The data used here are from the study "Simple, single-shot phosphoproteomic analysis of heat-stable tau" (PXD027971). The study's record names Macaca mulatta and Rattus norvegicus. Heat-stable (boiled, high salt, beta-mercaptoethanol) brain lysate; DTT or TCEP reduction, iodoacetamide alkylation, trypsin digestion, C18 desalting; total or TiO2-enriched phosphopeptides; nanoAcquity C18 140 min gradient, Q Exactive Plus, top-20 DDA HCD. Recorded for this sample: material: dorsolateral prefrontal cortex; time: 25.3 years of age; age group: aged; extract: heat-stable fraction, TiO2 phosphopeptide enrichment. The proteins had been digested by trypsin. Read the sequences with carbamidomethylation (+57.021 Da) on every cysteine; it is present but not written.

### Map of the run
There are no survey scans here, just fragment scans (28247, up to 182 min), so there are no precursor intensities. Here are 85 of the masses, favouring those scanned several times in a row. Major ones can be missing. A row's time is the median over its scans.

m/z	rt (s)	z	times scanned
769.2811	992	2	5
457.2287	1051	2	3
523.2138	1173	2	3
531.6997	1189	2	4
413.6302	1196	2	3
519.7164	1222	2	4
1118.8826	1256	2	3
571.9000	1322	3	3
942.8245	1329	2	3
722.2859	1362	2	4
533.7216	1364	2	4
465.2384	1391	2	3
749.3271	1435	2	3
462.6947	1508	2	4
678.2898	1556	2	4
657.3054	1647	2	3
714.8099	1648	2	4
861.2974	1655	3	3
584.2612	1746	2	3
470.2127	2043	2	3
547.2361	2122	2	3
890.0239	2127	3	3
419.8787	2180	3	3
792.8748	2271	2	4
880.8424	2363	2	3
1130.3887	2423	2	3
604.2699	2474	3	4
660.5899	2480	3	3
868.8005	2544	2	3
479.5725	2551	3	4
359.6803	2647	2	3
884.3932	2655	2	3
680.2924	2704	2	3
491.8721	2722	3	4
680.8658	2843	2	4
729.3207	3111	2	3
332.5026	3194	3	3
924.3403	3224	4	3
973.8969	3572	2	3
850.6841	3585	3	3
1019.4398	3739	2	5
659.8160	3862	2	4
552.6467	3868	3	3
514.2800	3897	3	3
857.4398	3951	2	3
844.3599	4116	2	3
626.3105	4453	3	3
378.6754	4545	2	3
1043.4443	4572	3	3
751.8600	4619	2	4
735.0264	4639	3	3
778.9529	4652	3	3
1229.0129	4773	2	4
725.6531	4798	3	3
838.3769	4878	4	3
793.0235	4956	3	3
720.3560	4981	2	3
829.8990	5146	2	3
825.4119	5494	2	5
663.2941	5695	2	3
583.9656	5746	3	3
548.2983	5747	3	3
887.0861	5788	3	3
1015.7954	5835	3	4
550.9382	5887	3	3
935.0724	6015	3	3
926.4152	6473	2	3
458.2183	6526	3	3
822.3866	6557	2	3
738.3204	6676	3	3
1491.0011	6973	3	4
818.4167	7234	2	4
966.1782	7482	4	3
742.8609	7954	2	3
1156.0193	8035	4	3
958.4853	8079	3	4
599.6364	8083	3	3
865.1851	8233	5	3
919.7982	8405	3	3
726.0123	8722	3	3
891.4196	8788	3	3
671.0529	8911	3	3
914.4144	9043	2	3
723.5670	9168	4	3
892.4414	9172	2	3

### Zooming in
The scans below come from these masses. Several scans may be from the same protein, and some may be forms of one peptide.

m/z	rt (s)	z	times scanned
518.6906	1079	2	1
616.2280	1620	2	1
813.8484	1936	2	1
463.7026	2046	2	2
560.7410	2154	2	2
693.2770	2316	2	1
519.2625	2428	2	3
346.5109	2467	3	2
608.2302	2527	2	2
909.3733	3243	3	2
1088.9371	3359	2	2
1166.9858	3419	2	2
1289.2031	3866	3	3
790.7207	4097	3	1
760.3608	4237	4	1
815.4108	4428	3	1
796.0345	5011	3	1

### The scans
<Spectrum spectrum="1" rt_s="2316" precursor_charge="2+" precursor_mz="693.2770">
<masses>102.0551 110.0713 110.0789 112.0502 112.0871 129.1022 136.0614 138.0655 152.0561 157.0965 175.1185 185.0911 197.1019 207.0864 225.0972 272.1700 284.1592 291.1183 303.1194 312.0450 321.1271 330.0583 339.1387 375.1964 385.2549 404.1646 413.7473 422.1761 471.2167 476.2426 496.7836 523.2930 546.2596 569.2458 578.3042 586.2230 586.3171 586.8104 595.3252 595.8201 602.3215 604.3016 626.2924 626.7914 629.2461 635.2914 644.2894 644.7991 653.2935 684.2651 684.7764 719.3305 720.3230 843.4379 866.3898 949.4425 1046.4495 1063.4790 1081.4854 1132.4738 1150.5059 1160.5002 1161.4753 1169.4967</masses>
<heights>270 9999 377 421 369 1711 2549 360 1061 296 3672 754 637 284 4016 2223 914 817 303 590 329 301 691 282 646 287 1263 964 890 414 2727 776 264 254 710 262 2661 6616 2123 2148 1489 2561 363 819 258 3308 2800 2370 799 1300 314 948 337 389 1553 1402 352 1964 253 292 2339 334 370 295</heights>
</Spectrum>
Best hit: HSNT(+79.97)FDQTAER [high, 99%]
From: TSC22 domain family member 2 (EGK_12004, A0A8J8XVC1)
Annotation:
* 102.0551 = Imm-E
* 110.0713 = Imm-H
* 112.0871 = Imm-R-NH3
* 175.1185 = y1
* 197.1019 = a2
* 207.0864 = b2-H2O
* 225.0972 = b2
* 321.1271 = b3-H2O
* 339.1387 = b3
* 375.1964 = y3
* 422.1761 = b4-H3PO4
* 476.2426 = y4
* 569.2458 = b5-H3PO4
* 604.3016 = y5
* 644.2894 = precursor-H3PO4(2+)
* 684.2651 = precursor-H2O(2+)
* 719.3305 = y6
* 866.3898 = y7
* 949.4425 = y8-H3PO4
* 1063.4790 = y9-H3PO4
* 1150.5059 = y10-H3PO4

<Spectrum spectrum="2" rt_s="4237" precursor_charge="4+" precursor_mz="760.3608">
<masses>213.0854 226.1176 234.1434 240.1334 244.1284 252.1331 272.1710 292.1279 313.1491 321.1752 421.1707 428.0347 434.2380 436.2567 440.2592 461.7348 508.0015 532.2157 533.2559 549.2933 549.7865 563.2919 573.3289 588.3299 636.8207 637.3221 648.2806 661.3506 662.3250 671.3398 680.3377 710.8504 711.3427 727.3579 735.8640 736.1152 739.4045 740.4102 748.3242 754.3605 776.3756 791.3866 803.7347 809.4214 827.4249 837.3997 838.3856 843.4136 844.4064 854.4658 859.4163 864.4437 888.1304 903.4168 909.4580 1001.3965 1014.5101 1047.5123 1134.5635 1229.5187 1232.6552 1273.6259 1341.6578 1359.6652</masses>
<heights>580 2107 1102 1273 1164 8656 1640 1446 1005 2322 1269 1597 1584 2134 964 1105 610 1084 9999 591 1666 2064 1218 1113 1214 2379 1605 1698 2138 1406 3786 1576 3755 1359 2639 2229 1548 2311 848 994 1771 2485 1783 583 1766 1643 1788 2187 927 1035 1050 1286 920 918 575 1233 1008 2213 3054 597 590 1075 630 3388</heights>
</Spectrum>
Best hit: T(+79.97)PALS(+79.97)PQRPLTTQQPQSGTLKDPDSSK [high, 98%]
From: Synapsin-2 (SYN2, F6TA37)
Annotation:
* 213.0854 = internal-DP
* 226.1176 = internal-PQ
* 234.1434 = y2
* 244.1284 = internal-KD
* 252.1331 = b3-H3PO4
* 313.1491 = internal-PQS
* 321.1752 = y3
* 532.2157 = b5-H3PO4
* 533.2559 = y5
* 648.2806 = y6
* 671.3398 = y13-H2O(2+)
* 680.3377 = y13(2+)
* 727.3579 = b13-H3PO4(2+)
* 735.8640 = precursor-H3PO4(4+)
* 736.1152 = precursor-H3PO4(4+) iso1
* 776.3756 = y7
* 791.3866 = b14-H3PO4(2+)
* 803.7347 = y22(3+)
* 859.4163 = y23(3+)
* 1014.5101 = y19(2+)
* 1047.5123 = y10
* 1134.5635 = y11
* 1341.6578 = y13-H2O
* 1359.6652 = y13

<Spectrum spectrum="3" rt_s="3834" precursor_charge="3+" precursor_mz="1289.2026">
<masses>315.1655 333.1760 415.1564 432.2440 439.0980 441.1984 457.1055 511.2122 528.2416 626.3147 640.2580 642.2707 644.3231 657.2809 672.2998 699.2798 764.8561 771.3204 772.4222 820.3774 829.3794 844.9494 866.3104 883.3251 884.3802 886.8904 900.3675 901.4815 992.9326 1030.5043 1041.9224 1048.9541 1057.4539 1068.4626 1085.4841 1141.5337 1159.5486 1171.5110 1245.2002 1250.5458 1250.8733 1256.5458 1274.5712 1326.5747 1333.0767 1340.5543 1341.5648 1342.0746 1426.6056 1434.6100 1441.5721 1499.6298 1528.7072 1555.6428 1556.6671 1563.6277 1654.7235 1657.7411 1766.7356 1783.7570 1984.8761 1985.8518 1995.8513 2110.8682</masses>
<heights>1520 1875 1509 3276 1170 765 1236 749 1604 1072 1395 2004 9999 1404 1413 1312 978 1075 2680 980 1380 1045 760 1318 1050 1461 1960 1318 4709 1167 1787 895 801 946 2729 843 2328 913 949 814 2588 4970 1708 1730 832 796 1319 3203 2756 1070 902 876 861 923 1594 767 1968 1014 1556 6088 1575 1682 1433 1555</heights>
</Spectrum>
Best hit: NEGNLENEGKPEDEVEPDDEGKS(+79.97)DEEEKPDVEGK [high, 99%]
From: Transcription elongation factor A protein-like 3 (TCEAL3, H9FQJ4)
Annotation:
* 315.1655 = y3-H2O
* 333.1760 = y3
* 415.1564 = b4
* 432.2440 = y4
* 441.1984 = internal-VEPD
* 511.2122 = b5-NH3
* 528.2416 = b5
* 626.3147 = y6-H2O
* 640.2580 = b6-NH3
* 642.2707 = internal-PDDEGK
* 644.3231 = y6
* 657.2809 = b6
* 672.2998 = y12-H3PO4(2+)
* 699.2798 = internal-PEDEVE
* 764.8561 = y14-H3PO4(2+)
* 771.3204 = b7
* 772.4222 = y7
* 829.3794 = y15-H3PO4(2+)
* 886.8904 = y16-H3PO4(2+)
* 900.3675 = b8
* 992.9326 = y18-H3PO4(2+)
* 1030.5043 = y9
* 1041.9224 = y18(2+)
* 1057.4539 = y19-H3PO4(2+)
* 1068.4626 = b10-NH3
* 1085.4841 = b10
* 1141.5337 = y10-H2O
* 1159.5486 = y10
* 1171.5110 = y21-H3PO4(2+)
* 1256.5458 = precursor-H3PO4(3+)
* 1274.5712 = y11
* 1342.0746 = y24-H3PO4(2+)
* 1426.6056 = b13
* 1441.5721 = y12
* 1528.7072 = y14-H3PO4
* 1555.6428 = b14
* 1654.7235 = b15
* 1657.7411 = y15-H3PO4
* 1766.7356 = b16-NH3
* 1783.7570 = b16
* 1995.8513 = b18
* 2110.8682 = b19

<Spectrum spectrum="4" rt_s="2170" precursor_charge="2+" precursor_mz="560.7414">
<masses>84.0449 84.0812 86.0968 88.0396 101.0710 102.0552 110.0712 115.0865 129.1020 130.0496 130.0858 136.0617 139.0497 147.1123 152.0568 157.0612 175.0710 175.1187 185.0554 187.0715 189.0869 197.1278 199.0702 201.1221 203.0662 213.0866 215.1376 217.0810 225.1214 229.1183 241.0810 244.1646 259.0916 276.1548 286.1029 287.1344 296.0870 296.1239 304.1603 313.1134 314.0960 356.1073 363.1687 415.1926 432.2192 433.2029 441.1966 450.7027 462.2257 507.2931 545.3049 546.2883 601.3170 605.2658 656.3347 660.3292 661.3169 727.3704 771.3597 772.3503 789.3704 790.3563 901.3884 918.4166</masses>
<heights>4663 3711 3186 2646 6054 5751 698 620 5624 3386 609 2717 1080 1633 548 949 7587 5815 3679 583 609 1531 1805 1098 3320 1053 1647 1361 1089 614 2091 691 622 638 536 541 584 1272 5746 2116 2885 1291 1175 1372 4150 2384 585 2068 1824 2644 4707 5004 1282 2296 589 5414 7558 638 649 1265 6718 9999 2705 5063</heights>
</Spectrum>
Best hit: DSQEDLQ(+0.98)ER [medium, 80%] or DSQ(+0.98)EDLQER [very low, 15%]
From: Transcription elongation factor A protein-like 3 (TCEAL3, H9FQJ4)
Annotation (best match):
* 84.0449 = Imm-E-H2O
* 86.0968 = Imm-L/I
* 88.0396 = a1
* 101.0710 = Imm-Q
* 102.0552 = Imm-E
* 175.0710 = a2
* 175.1187 = y1
* 185.0554 = b2-H2O
* 201.1221 = internal-DL-CO
* 203.0662 = b2
* 229.1183 = internal-DL
* 241.0810 = internal-Q(+0.98)E-H2O
* 259.0916 = internal-Q(+0.98)E
* 287.1344 = y2-NH3
* 304.1603 = y2
* 313.1134 = b3-H2O
* 314.0960 = b3-NH3
* 415.1926 = y3-H2O
* 433.2029 = y3
* 450.7027 = y7-H2O(2+)
* 546.2883 = y4
* 661.3169 = y5
* 772.3503 = y6-H2O
* 790.3563 = y6
* 901.3884 = y7-NH3
* 918.4166 = y7

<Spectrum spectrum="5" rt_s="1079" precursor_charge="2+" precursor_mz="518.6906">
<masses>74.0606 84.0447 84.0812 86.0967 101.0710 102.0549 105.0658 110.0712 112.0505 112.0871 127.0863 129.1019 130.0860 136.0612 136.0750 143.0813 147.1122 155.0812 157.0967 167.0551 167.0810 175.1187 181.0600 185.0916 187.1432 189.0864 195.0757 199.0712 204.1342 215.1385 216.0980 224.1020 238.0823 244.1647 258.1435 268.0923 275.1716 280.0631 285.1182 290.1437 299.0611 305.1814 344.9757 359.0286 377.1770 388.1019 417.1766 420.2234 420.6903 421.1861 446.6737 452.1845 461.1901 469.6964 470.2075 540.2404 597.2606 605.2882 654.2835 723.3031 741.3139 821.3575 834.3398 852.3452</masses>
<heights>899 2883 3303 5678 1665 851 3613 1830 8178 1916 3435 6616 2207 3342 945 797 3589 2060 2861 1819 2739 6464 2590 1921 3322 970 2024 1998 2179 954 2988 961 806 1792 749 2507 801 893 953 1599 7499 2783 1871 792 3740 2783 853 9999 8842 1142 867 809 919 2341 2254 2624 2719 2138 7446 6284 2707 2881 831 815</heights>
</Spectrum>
Best hit: SQS(+79.97)GGYSDR [medium, 80%] or S(+79.97)QSGGYSDR [very low, 20%]
From: Cold-inducible RNA-binding protein (CIRBP, I0FHP5)
Annotation (best match):
* 84.0447 = Imm-Q-NH3
* 101.0710 = Imm-Q
* 112.0871 = Imm-R-NH3
* 136.0750 = Imm-Y
* 175.1187 = y1
* 199.0712 = b2-NH3
* 216.0980 = b2
* 285.1182 = b3-H3PO4
* 290.1437 = y2
* 377.1770 = y3
* 469.6964 = precursor-H3PO4(2+)
* 540.2404 = y4
* 597.2606 = y5
* 654.2835 = y6
* 723.3031 = y7-H3PO4

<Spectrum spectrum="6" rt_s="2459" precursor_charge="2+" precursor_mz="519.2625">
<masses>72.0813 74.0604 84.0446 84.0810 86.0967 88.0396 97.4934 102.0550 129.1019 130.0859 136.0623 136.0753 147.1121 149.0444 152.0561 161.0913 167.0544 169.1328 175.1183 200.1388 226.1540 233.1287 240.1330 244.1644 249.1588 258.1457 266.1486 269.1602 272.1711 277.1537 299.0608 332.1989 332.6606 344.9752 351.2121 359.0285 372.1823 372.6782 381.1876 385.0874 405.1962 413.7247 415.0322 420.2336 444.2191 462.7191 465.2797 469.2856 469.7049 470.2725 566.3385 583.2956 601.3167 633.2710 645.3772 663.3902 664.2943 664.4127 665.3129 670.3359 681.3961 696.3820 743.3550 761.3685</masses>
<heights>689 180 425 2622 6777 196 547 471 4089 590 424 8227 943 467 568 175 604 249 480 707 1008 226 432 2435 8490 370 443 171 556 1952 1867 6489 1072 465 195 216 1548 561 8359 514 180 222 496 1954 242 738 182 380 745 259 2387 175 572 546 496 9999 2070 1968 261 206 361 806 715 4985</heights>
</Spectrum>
Best hit: IYPPRS(+79.97)PK [high, 99%]
From: Ataxin 2 like (ATXN2L, A0A5F8AD48)
Annotation:
* 84.0810 = Imm-K-NH3
* 86.0967 = Imm-L/I
* 129.1019 = y1-H2O
* 130.0859 = y1-NH3
* 136.0753 = Imm-Y
* 147.1121 = y1
* 226.1540 = y2-H2O
* 244.1644 = y2
* 249.1588 = a2
* 277.1537 = b2
* 332.1989 = y6-H3PO4(2+)
* 332.6606 = y5(2+)
* 351.2121 = internal-PPR
* 372.1823 = y6-H2O(2+)
* 372.6782 = y6-NH3(2+)
* 381.1876 = y6(2+)
* 462.7191 = y7(2+)
* 469.2856 = y4-H3PO4
* 470.2725 = precursor-H3PO4(2+)
* 566.3385 = y5-H3PO4
* 663.3902 = y6-H3PO4
* 696.3820 = b6-H3PO4
* 743.3550 = y6-H2O
* 761.3685 = y6

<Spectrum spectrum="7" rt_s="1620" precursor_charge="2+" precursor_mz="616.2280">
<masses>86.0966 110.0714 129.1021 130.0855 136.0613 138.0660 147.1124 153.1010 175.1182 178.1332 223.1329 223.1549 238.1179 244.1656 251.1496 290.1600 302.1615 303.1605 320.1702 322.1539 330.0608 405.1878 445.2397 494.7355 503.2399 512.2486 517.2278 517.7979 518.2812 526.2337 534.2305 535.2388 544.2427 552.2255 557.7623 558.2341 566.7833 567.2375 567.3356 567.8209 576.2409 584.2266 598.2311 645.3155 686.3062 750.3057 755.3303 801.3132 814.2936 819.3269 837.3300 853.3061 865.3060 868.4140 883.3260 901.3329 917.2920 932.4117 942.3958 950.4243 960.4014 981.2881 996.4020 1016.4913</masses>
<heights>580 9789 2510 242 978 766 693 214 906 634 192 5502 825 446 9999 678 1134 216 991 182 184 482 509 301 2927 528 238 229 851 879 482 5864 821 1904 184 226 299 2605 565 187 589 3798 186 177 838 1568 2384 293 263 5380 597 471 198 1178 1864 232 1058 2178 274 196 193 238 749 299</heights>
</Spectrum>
Best hit: HLS(+79.97)SEEM(+15.99)M(+15.99)R [fairly high, 90%] or HLSS(+79.97)EEM(+15.99)M(+15.99)R [very low, 10%]
From: Transcription elongation factor A protein-like 3 (TCEAL3, H9FQJ4)
Annotation (best match):
* 86.0966 = Imm-L/I
* 110.0714 = Imm-H
* 175.1182 = y1
* 223.1549 = a2
* 251.1496 = b2
* 320.1702 = b3-H3PO4
* 322.1539 = y2
* 405.1878 = y3-CH4SO
* 534.2305 = y4-CH4SO
* 567.2375 = precursor-H3PO4(2+)
* 584.2266 = precursor-CH4SO(2+)
* 598.2311 = y4
* 750.3057 = y6-CH4SO
* 883.3260 = y7-H3PO4
* 996.4020 = y8-H3PO4

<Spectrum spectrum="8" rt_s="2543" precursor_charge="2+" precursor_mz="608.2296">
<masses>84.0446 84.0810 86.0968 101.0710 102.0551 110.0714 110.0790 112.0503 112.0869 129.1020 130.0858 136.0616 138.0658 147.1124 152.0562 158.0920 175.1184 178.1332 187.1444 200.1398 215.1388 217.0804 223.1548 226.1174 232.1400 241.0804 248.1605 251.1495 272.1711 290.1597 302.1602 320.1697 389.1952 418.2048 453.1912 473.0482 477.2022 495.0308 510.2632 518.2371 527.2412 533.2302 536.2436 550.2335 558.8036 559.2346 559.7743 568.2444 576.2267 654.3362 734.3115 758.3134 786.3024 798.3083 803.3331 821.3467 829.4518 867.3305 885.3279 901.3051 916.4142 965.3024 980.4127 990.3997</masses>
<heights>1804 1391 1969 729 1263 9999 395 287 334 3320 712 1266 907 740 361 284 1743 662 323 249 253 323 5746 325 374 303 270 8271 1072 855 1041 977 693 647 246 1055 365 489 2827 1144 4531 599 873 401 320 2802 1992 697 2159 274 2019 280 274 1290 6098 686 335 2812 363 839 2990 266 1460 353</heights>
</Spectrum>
Best hit: HLS(+79.97)SEEM(+15.99)MR [low, 50%] or HLS(+79.97)SEEMM(+15.99)R [low, 45%]
From: Transcription elongation factor A protein-like 3 (TCEAL3, H9FQJ4)
Annotation (best match):
* 84.0446 = Imm-E-H2O
* 86.0968 = Imm-L/I
* 102.0551 = Imm-E
* 110.0714 = Imm-H
* 112.0869 = Imm-R-NH3
* 158.0920 = y1-NH3
* 175.1184 = y1
* 217.0804 = internal-SE
* 223.1548 = a2
* 251.1495 = b2
* 320.1697 = b3-H3PO4
* 389.1952 = y3-CH4SO
* 453.1912 = y3
* 518.2371 = y4-CH4SO
* 536.2436 = b5-H3PO4
* 559.2346 = precursor-H3PO4(2+)
* 576.2267 = precursor-CH4SO(2+)
* 734.3115 = y6-CH4SO
* 798.3083 = y6
* 867.3305 = y7-H3PO4
* 901.3051 = y7-CH4SO
* 965.3024 = y7
* 980.4127 = y8-H3PO4

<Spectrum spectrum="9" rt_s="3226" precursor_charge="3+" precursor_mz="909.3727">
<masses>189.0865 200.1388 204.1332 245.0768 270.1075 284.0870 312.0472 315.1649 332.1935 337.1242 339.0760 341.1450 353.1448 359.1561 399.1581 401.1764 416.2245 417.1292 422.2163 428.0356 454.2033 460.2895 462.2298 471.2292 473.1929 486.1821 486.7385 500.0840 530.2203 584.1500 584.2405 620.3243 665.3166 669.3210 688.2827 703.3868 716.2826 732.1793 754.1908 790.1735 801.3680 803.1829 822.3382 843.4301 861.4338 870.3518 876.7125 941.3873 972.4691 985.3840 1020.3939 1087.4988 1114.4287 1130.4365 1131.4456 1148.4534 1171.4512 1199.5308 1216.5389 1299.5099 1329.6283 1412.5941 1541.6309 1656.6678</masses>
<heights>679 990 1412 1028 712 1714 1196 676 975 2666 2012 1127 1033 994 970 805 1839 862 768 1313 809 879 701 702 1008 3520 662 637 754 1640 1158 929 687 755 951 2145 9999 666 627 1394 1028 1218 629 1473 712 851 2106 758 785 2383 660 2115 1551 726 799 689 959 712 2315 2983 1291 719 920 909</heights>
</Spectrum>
Best hit: REDEGEPGDEGQLEDEGS(+79.97)QEKQGK [high, 99%]
From: Transcription elongation factor A protein-like 3 (TCEAL3, H9FQJ4)
Annotation:
* 204.1332 = y2
* 245.0768 = internal-ED
* 270.1075 = internal-PGD
* 315.1649 = y3-NH3
* 332.1935 = y3
* 341.1450 = internal-GEPG
* 401.1764 = b3
* 422.2163 = y8-H3PO4(2+)
* 460.2895 = y4
* 486.7385 = y9-H3PO4(2+)
* 530.2203 = b4
* 584.2405 = y10-H2O(2+)
* 665.3166 = y12-H3PO4(2+)
* 716.2826 = b6
* 843.4301 = y8-H3PO4
* 870.3518 = b8
* 876.7125 = precursor-H3PO4(3+)
* 972.4691 = y9-H3PO4
* 985.3840 = b9
* 1020.3939 = b19-H3PO4(2+)
* 1087.4988 = y10-H3PO4
* 1114.4287 = b10
* 1171.4512 = b11
* 1216.5389 = y11-H3PO4
* 1299.5099 = b12
* 1329.6283 = y12-H3PO4
* 1412.5941 = b13
* 1541.6309 = b14
* 1656.6678 = b15

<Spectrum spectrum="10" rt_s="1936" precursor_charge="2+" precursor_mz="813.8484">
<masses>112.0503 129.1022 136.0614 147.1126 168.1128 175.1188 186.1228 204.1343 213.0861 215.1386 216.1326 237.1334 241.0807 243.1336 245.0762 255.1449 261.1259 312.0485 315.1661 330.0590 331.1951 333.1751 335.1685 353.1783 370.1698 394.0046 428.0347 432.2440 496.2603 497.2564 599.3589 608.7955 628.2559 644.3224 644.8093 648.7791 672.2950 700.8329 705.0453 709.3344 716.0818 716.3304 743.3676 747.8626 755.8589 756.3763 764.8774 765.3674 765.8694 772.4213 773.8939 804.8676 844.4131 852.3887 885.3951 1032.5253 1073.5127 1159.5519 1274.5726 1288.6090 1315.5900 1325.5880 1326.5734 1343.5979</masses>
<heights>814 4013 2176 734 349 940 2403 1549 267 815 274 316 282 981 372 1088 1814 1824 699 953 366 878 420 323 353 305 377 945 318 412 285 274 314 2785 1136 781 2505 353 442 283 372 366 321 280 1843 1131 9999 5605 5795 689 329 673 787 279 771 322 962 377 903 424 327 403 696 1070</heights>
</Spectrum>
Against scan 3, the neutral mass is about 2238.90 Da lighter. Shared peaks include that scan's y3, y4, y6, y7, y10 and y11.
Best hit: GKS(+79.97)DEEEKPDVEGK [high, 99%]
From: Transcription elongation factor A protein-like 3 (TCEAL3, H9FQJ4)
Annotation:
* 129.1022 = y1-H2O
* 147.1126 = y1
* 168.1128 = b2-H2O
* 186.1228 = b2
* 204.1343 = y2
* 255.1449 = b3-H3PO4
* 315.1661 = y3-H2O
* 333.1751 = y3
* 370.1698 = b4-H3PO4
* 432.2440 = y4
* 628.2559 = b6-H3PO4
* 644.3224 = y6
* 672.2950 = y12-H3PO4(2+)
* 772.4213 = y7
* 885.3951 = b8-H3PO4
* 1159.5519 = y10
* 1274.5726 = y11
* 1325.5880 = b12-H3PO4
* 1343.5979 = y12-H3PO4

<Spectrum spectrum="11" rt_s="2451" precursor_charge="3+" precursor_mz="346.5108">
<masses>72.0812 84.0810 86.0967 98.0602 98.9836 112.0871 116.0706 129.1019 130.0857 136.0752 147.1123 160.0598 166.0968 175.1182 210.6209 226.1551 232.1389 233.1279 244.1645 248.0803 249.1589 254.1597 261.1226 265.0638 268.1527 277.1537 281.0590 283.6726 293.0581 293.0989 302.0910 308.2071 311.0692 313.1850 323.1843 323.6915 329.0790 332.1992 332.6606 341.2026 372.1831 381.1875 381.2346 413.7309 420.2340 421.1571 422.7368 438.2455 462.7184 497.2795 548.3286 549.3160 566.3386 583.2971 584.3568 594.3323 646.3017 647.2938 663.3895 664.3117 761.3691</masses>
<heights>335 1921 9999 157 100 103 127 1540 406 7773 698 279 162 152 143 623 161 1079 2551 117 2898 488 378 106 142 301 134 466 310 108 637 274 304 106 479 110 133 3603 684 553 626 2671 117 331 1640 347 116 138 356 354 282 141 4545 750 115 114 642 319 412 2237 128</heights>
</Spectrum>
Same neutral mass as scan 6, at another charge and at about the same time. Shared peaks include that scan's b2, y1, y2, y5(2+), y6, y6(2+) and y7(2+).
Best hit: IYPPRS(+79.97)PK [high, 99%]
From: Ataxin 2 like (ATXN2L, A0A5F8AD48)
Annotation:
* 84.0810 = Imm-K-NH3
* 86.0967 = Imm-L/I
* 112.0871 = Imm-R-NH3
* 129.1019 = y1-H2O
* 130.0857 = y1-NH3
* 136.0752 = Imm-Y
* 147.1123 = y1
* 226.1551 = y2-H2O
* 233.1279 = internal-YP-CO
* 244.1645 = y2
* 249.1589 = a2
* 254.1597 = internal-PR
* 261.1226 = internal-YP
* 277.1537 = b2
* 283.6726 = y5-H3PO4(2+)
* 313.1850 = y3-H3PO4
* 332.1992 = y6-H3PO4(2+)
* 332.6606 = y5(2+)
* 372.1831 = y6-H2O(2+)
* 381.1875 = y6(2+)
* 413.7309 = y7-H3PO4(2+)
* 421.1571 = internal-PRS(+79.97)
* 462.7184 = y7(2+)
* 566.3386 = y5-H3PO4
* 646.3017 = y5-H2O
* 647.2938 = y5-NH3
* 663.3895 = y6-H3PO4
* 664.3117 = y5
* 761.3691 = y6

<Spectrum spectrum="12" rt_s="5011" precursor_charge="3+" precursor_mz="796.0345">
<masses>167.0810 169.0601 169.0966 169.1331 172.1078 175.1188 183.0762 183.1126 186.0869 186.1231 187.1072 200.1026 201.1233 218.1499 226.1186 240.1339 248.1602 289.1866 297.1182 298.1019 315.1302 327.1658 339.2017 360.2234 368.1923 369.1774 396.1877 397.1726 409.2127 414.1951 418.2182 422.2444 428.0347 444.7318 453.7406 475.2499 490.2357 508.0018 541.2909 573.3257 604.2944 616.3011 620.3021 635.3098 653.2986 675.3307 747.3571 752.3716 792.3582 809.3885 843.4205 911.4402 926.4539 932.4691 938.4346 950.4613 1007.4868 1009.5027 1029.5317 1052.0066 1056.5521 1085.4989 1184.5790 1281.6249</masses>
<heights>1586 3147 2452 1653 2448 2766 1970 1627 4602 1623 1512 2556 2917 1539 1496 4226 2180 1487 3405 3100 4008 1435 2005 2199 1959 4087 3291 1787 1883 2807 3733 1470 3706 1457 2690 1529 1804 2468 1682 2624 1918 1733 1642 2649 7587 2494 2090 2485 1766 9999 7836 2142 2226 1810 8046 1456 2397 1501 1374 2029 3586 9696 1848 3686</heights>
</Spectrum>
Best hit: GQSTGKGPPQS(+79.97)PVFEGVYNNSR [fairly high, 90%]
From: Ataxin 2 like (ATXN2L, A0A5F8AD48)
Annotation:
* 169.0601 = b2-NH3
* 175.1188 = y1
* 186.0869 = b2
* 490.2357 = y4
* 616.3011 = b7
* 653.2986 = y5
* 752.3716 = y6
* 792.3582 = y7-NH3
* 809.3885 = y7
* 938.4346 = y8
* 1007.4868 = b11-H3PO4
* 1052.0066 = y20-H3PO4(2+)
* 1085.4989 = y9
* 1281.6249 = y11

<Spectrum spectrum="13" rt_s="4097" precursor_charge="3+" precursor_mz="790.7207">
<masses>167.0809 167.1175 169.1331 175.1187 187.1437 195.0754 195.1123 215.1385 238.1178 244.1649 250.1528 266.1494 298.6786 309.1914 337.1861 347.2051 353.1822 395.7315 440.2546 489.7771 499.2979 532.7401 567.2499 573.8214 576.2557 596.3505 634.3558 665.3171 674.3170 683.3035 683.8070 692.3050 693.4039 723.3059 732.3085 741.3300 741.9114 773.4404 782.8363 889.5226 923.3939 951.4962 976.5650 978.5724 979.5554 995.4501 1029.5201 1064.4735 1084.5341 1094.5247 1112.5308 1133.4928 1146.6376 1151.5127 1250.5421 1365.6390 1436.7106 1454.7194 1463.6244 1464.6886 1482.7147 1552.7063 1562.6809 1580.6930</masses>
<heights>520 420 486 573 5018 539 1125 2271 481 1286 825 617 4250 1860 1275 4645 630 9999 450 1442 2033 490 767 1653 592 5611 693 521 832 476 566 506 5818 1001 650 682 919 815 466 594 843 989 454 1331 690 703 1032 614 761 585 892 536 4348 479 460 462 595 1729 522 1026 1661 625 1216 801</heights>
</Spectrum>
Best hit: TLSS(+79.97)PSNRPSGETSVPPPPAVGR [medium, 70%] or TLS(+79.97)SPSNRPSGETSVPPPPAVGR [very low, 20%]
From: Ataxin 2 like (ATXN2L, A0A5F8AD48)
Annotation (best match):
* 167.1175 = internal-PP-CO
* 175.1187 = y1
* 187.1437 = a2
* 195.1123 = internal-PP
* 215.1385 = b2
* 250.1528 = y5(2+)
* 266.1494 = internal-PPA
* 298.6786 = y6(2+)
* 347.2051 = y7(2+)
* 395.7315 = y8(2+)
* 499.2979 = y5
* 596.3505 = y6
* 693.4039 = y7
* 732.3085 = b14-H2O(2+)
* 889.5226 = y9
* 923.3939 = b8
* 951.4962 = y19(2+)
* 976.5650 = y10
* 1029.5201 = y21-H3PO4(2+)
* 1463.6244 = b14-H2O
* 1482.7147 = b15-H3PO4
* 1552.7063 = a15
* 1562.6809 = b15-H2O
* 1580.6930 = b15

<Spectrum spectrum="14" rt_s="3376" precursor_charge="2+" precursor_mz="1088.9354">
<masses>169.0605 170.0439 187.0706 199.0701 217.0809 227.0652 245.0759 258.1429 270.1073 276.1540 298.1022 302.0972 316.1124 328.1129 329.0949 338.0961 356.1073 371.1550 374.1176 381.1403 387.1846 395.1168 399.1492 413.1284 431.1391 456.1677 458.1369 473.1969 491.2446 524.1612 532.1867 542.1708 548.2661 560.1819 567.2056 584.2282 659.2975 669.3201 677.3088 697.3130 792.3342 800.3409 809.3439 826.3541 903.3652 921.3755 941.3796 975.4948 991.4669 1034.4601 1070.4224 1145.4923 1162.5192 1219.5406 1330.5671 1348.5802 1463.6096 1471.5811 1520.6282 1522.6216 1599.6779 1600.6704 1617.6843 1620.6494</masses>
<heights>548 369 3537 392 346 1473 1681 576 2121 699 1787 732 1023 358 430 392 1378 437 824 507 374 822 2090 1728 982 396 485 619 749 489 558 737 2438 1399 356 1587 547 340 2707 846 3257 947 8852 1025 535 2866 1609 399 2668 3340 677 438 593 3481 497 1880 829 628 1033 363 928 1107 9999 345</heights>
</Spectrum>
Best hit: EDEGEPGDEGQLEDEGSQEK [high, 99%]
From: Transcription elongation factor A protein-like 3 (TCEAL3, H9FQJ4)
Annotation:
* 169.0605 = internal-EG-H2O
* 187.0706 = internal-EG
* 217.0809 = a2
* 227.0652 = b2-H2O
* 245.0759 = b2
* 258.1429 = y2-H2O
* 270.1073 = internal-PGD
* 276.1540 = y2
* 298.1022 = internal-EGE-H2O
* 302.0972 = internal-DEG
* 316.1124 = internal-EGE
* 356.1073 = b3-H2O
* 374.1176 = b3
* 387.1846 = y3-NH3
* 399.1492 = internal-EPGD
* 413.1284 = b4-H2O
* 431.1391 = b4
* 456.1677 = internal-PGDEG
* 491.2446 = y4
* 532.1867 = a5
* 542.1708 = b5-H2O
* 548.2661 = y5
* 560.1819 = b5
* 584.2282 = internal-PGDEGQ
* 659.2975 = y6-H2O
* 677.3088 = y6
* 792.3342 = y7
* 800.3409 = y15-H2O(2+)
* 809.3439 = y15(2+)
* 903.3652 = y8-H2O
* 921.3755 = y8
* 1034.4601 = y9
* 1145.4923 = y10-NH3
* 1162.5192 = y10
* 1219.5406 = y11
* 1330.5671 = y12-H2O
* 1348.5802 = y12
* 1463.6096 = y13
* 1520.6282 = y14
* 1599.6779 = y15-H2O
* 1600.6704 = y15-H2O iso1
* 1617.6843 = y15

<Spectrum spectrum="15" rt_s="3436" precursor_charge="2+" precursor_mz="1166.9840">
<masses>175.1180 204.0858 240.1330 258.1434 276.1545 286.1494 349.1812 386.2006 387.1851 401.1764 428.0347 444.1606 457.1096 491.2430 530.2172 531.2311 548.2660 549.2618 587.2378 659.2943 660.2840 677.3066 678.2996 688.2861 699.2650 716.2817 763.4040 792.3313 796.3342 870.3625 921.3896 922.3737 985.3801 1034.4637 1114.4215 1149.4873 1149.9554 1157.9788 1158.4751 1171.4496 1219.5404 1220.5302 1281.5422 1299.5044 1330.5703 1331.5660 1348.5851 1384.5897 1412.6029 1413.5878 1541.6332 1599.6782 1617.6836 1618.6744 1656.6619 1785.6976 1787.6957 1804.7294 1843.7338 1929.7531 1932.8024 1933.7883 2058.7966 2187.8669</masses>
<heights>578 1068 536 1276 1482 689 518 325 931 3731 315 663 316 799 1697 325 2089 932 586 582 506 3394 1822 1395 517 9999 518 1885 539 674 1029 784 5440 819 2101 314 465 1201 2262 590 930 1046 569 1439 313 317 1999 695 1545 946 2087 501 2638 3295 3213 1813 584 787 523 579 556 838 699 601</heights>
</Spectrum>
Relative to scan 14, this peptide measures about 156.10 Da heavier. Recurring here: that scan's y5, y6, y7, y8, y9, y11, y12 and y15. Shifted by that mass: scan 14's b2 to 401.1764 (b3 here), b3 to 530.2172 (b4 here), b4 to 587.2378 (b5 here), b5 to 716.2817 (b6 here).
Best hit: REDEGEPGDEGQLEDEGSQEK [high, 99%]
From: Transcription elongation factor A protein-like 3 (TCEAL3, H9FQJ4)
Annotation:
* 258.1434 = y2-H2O
* 276.1545 = y2
* 286.1494 = b2
* 386.2006 = y3-H2O
* 387.1851 = y3-NH3
* 401.1764 = b3
* 491.2430 = y4
* 530.2172 = b4
* 531.2311 = y5-NH3
* 548.2660 = y5
* 587.2378 = b5
* 659.2943 = y6-H2O
* 660.2840 = y6-NH3
* 677.3066 = y6
* 688.2861 = a6
* 699.2650 = b6-NH3
* 716.2817 = b6
* 792.3313 = y7
* 870.3625 = b8
* 921.3896 = y8
* 985.3801 = b9
* 1034.4637 = y9
* 1114.4215 = b10
* 1157.9788 = precursor-H2O(2+)
* 1158.4751 = precursor-NH3(2+)
* 1171.4496 = b11
* 1219.5404 = y11
* 1299.5044 = b12
* 1330.5703 = y12-H2O
* 1331.5660 = y12-NH3
* 1348.5851 = y12
* 1384.5897 = a13
* 1412.6029 = b13
* 1541.6332 = b14
* 1599.6782 = y15-H2O
* 1617.6836 = y15
* 1618.6744 = y15 iso1
* 1656.6619 = b15
* 1785.6976 = b16
* 1929.7531 = b18
* 1932.8024 = y18

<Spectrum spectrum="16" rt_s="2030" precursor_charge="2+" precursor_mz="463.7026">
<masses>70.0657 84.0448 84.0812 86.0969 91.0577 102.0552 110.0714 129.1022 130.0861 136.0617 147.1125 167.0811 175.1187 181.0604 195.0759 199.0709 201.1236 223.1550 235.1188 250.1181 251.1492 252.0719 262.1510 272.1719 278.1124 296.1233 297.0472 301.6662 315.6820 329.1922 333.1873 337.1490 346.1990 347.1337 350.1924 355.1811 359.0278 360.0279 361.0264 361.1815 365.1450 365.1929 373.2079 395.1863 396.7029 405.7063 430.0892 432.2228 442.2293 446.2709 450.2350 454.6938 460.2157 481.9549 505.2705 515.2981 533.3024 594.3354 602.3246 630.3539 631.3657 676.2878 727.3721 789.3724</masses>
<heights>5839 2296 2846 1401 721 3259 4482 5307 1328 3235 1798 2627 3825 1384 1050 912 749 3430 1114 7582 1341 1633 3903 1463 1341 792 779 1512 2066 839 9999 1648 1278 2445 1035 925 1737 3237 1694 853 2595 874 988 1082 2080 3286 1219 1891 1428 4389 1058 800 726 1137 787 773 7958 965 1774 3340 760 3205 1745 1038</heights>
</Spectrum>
Best hit: ES(+79.97)PSLASR [high, 99%]
From: Ataxin 2 like (ATXN2L, A0A5F8AD48)
Annotation:
* 70.0657 = Imm-P
* 84.0448 = Imm-E-H2O
* 86.0969 = Imm-L/I
* 102.0552 = a1
* 175.1187 = y1
* 199.0709 = b2-H3PO4
* 262.1510 = y2
* 296.1233 = b3-H3PO4
* 297.0472 = b2
* 315.6820 = y6(2+)
* 333.1873 = y3
* 350.1924 = y7-H3PO4(2+)
* 446.2709 = y4
* 454.6938 = precursor-H2O(2+)
* 533.3024 = y5
* 630.3539 = y6

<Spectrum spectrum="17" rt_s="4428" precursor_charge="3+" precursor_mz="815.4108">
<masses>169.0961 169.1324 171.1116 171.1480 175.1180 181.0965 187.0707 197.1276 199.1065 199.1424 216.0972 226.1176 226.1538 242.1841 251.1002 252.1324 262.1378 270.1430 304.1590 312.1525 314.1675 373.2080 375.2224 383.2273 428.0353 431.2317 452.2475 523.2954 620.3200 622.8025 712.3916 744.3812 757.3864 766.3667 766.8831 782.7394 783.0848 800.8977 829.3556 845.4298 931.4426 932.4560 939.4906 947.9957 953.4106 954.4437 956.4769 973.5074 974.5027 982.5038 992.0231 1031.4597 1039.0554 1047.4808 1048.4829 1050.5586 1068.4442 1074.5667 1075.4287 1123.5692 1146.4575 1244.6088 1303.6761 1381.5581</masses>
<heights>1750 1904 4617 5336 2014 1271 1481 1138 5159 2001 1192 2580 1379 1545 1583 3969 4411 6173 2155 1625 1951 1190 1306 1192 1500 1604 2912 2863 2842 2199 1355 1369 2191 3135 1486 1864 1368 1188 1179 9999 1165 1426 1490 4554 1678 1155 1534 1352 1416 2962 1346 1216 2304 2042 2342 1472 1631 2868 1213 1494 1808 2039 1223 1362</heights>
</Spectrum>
Best hit: TPALS(+79.97)PQRPLTTQQPQSGTLKD [high, 99%]
From: Synapsin-2 (SYN2, F6TA37)
Annotation:
* 169.0961 = internal-PA
* 171.1116 = a2
* 181.0965 = b2-H2O
* 199.1065 = b2
* 216.0972 = internal-QS
* 226.1176 = internal-PQ
* 242.1841 = internal-LK
* 252.1324 = b3-H2O
* 262.1378 = y2
* 270.1430 = b3
* 375.2224 = y3
* 383.2273 = b4
* 452.2475 = b5-H3PO4
* 620.3200 = y6
* 757.3864 = y14(2+)
* 782.7394 = precursor-H3PO4(3+)
* 845.4298 = y8
* 931.4426 = b8
* 939.4906 = y17-NH3(2+)
* 947.9957 = y17(2+)
* 982.5038 = y18-H3PO4(2+)
* 1039.0554 = y19-H3PO4(2+)
* 1074.5667 = y20-H3PO4(2+)
* 1123.5692 = y20(2+)

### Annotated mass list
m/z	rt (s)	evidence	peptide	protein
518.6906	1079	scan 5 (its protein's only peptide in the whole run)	SQS(+79.97)GGYSDR (site uncertain)	CIRBP (rests on one peptide)
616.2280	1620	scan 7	HLS(+79.97)SEEM(+15.99)M(+15.99)R (site uncertain)	TCEAL3
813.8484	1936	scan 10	GKS(+79.97)DEEEKPDVEGK	TCEAL3
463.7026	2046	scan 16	ES(+79.97)PSLASR	ATXN2L
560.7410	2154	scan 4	DSQEDLQ(+0.98)ER (site uncertain)	TCEAL3
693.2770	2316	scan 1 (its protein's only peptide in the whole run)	HSNT(+79.97)FDQTAER	TSC22 domain family member 2 (A0A8J8XVC1) (rests on one peptide)
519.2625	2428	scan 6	IYPPRS(+79.97)PK	ATXN2L
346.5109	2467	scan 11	IYPPRS(+79.97)PK	ATXN2L
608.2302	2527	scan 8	HLS(+79.97)SEEM(+15.99)MR (site uncertain)	TCEAL3
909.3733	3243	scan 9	REDEGEPGDEGQLEDEGS(+79.97)QEKQGK	TCEAL3
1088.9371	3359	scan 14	EDEGEPGDEGQLEDEGSQEK	TCEAL3
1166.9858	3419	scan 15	REDEGEPGDEGQLEDEGSQEK	TCEAL3
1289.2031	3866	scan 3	NEGNLENEGKPEDEVEPDDEGKS(+79.97)DEEEKPDVEGK	TCEAL3
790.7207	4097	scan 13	TLSS(+79.97)PSNRPSGETSVPPPPAVGR (site uncertain)	ATXN2L
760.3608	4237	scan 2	T(+79.97)PALS(+79.97)PQRPLTTQQPQSGTLKDPDSSK	SYN2
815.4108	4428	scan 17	TPALS(+79.97)PQRPLTTQQPQSGTLKD	SYN2
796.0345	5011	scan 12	GQSTGKGPPQS(+79.97)PVFEGVYNNSR	ATXN2L

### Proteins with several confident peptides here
- Scans 2 and 17: 2 peptides of Synapsin-2 (SYN2, F6TA37). These scans cover residues 423-449 of its 584 residues.
- Scans 3, 4, 7, 8, 9, 10, 14 and 15: 7 peptides of Transcription elongation factor A protein-like 3 (TCEAL3, H9FQJ4). These scans cover residues 8-41, 48-71 and 124-141 of its 200 residues.
- Scans 6, 11, 12, 13 and 16: 4 peptides of Ataxin 2 like (ATXN2L, A0A5F8AD48). These scans cover residues 103-124, 340-347 and 423-453 of its 1099 residues.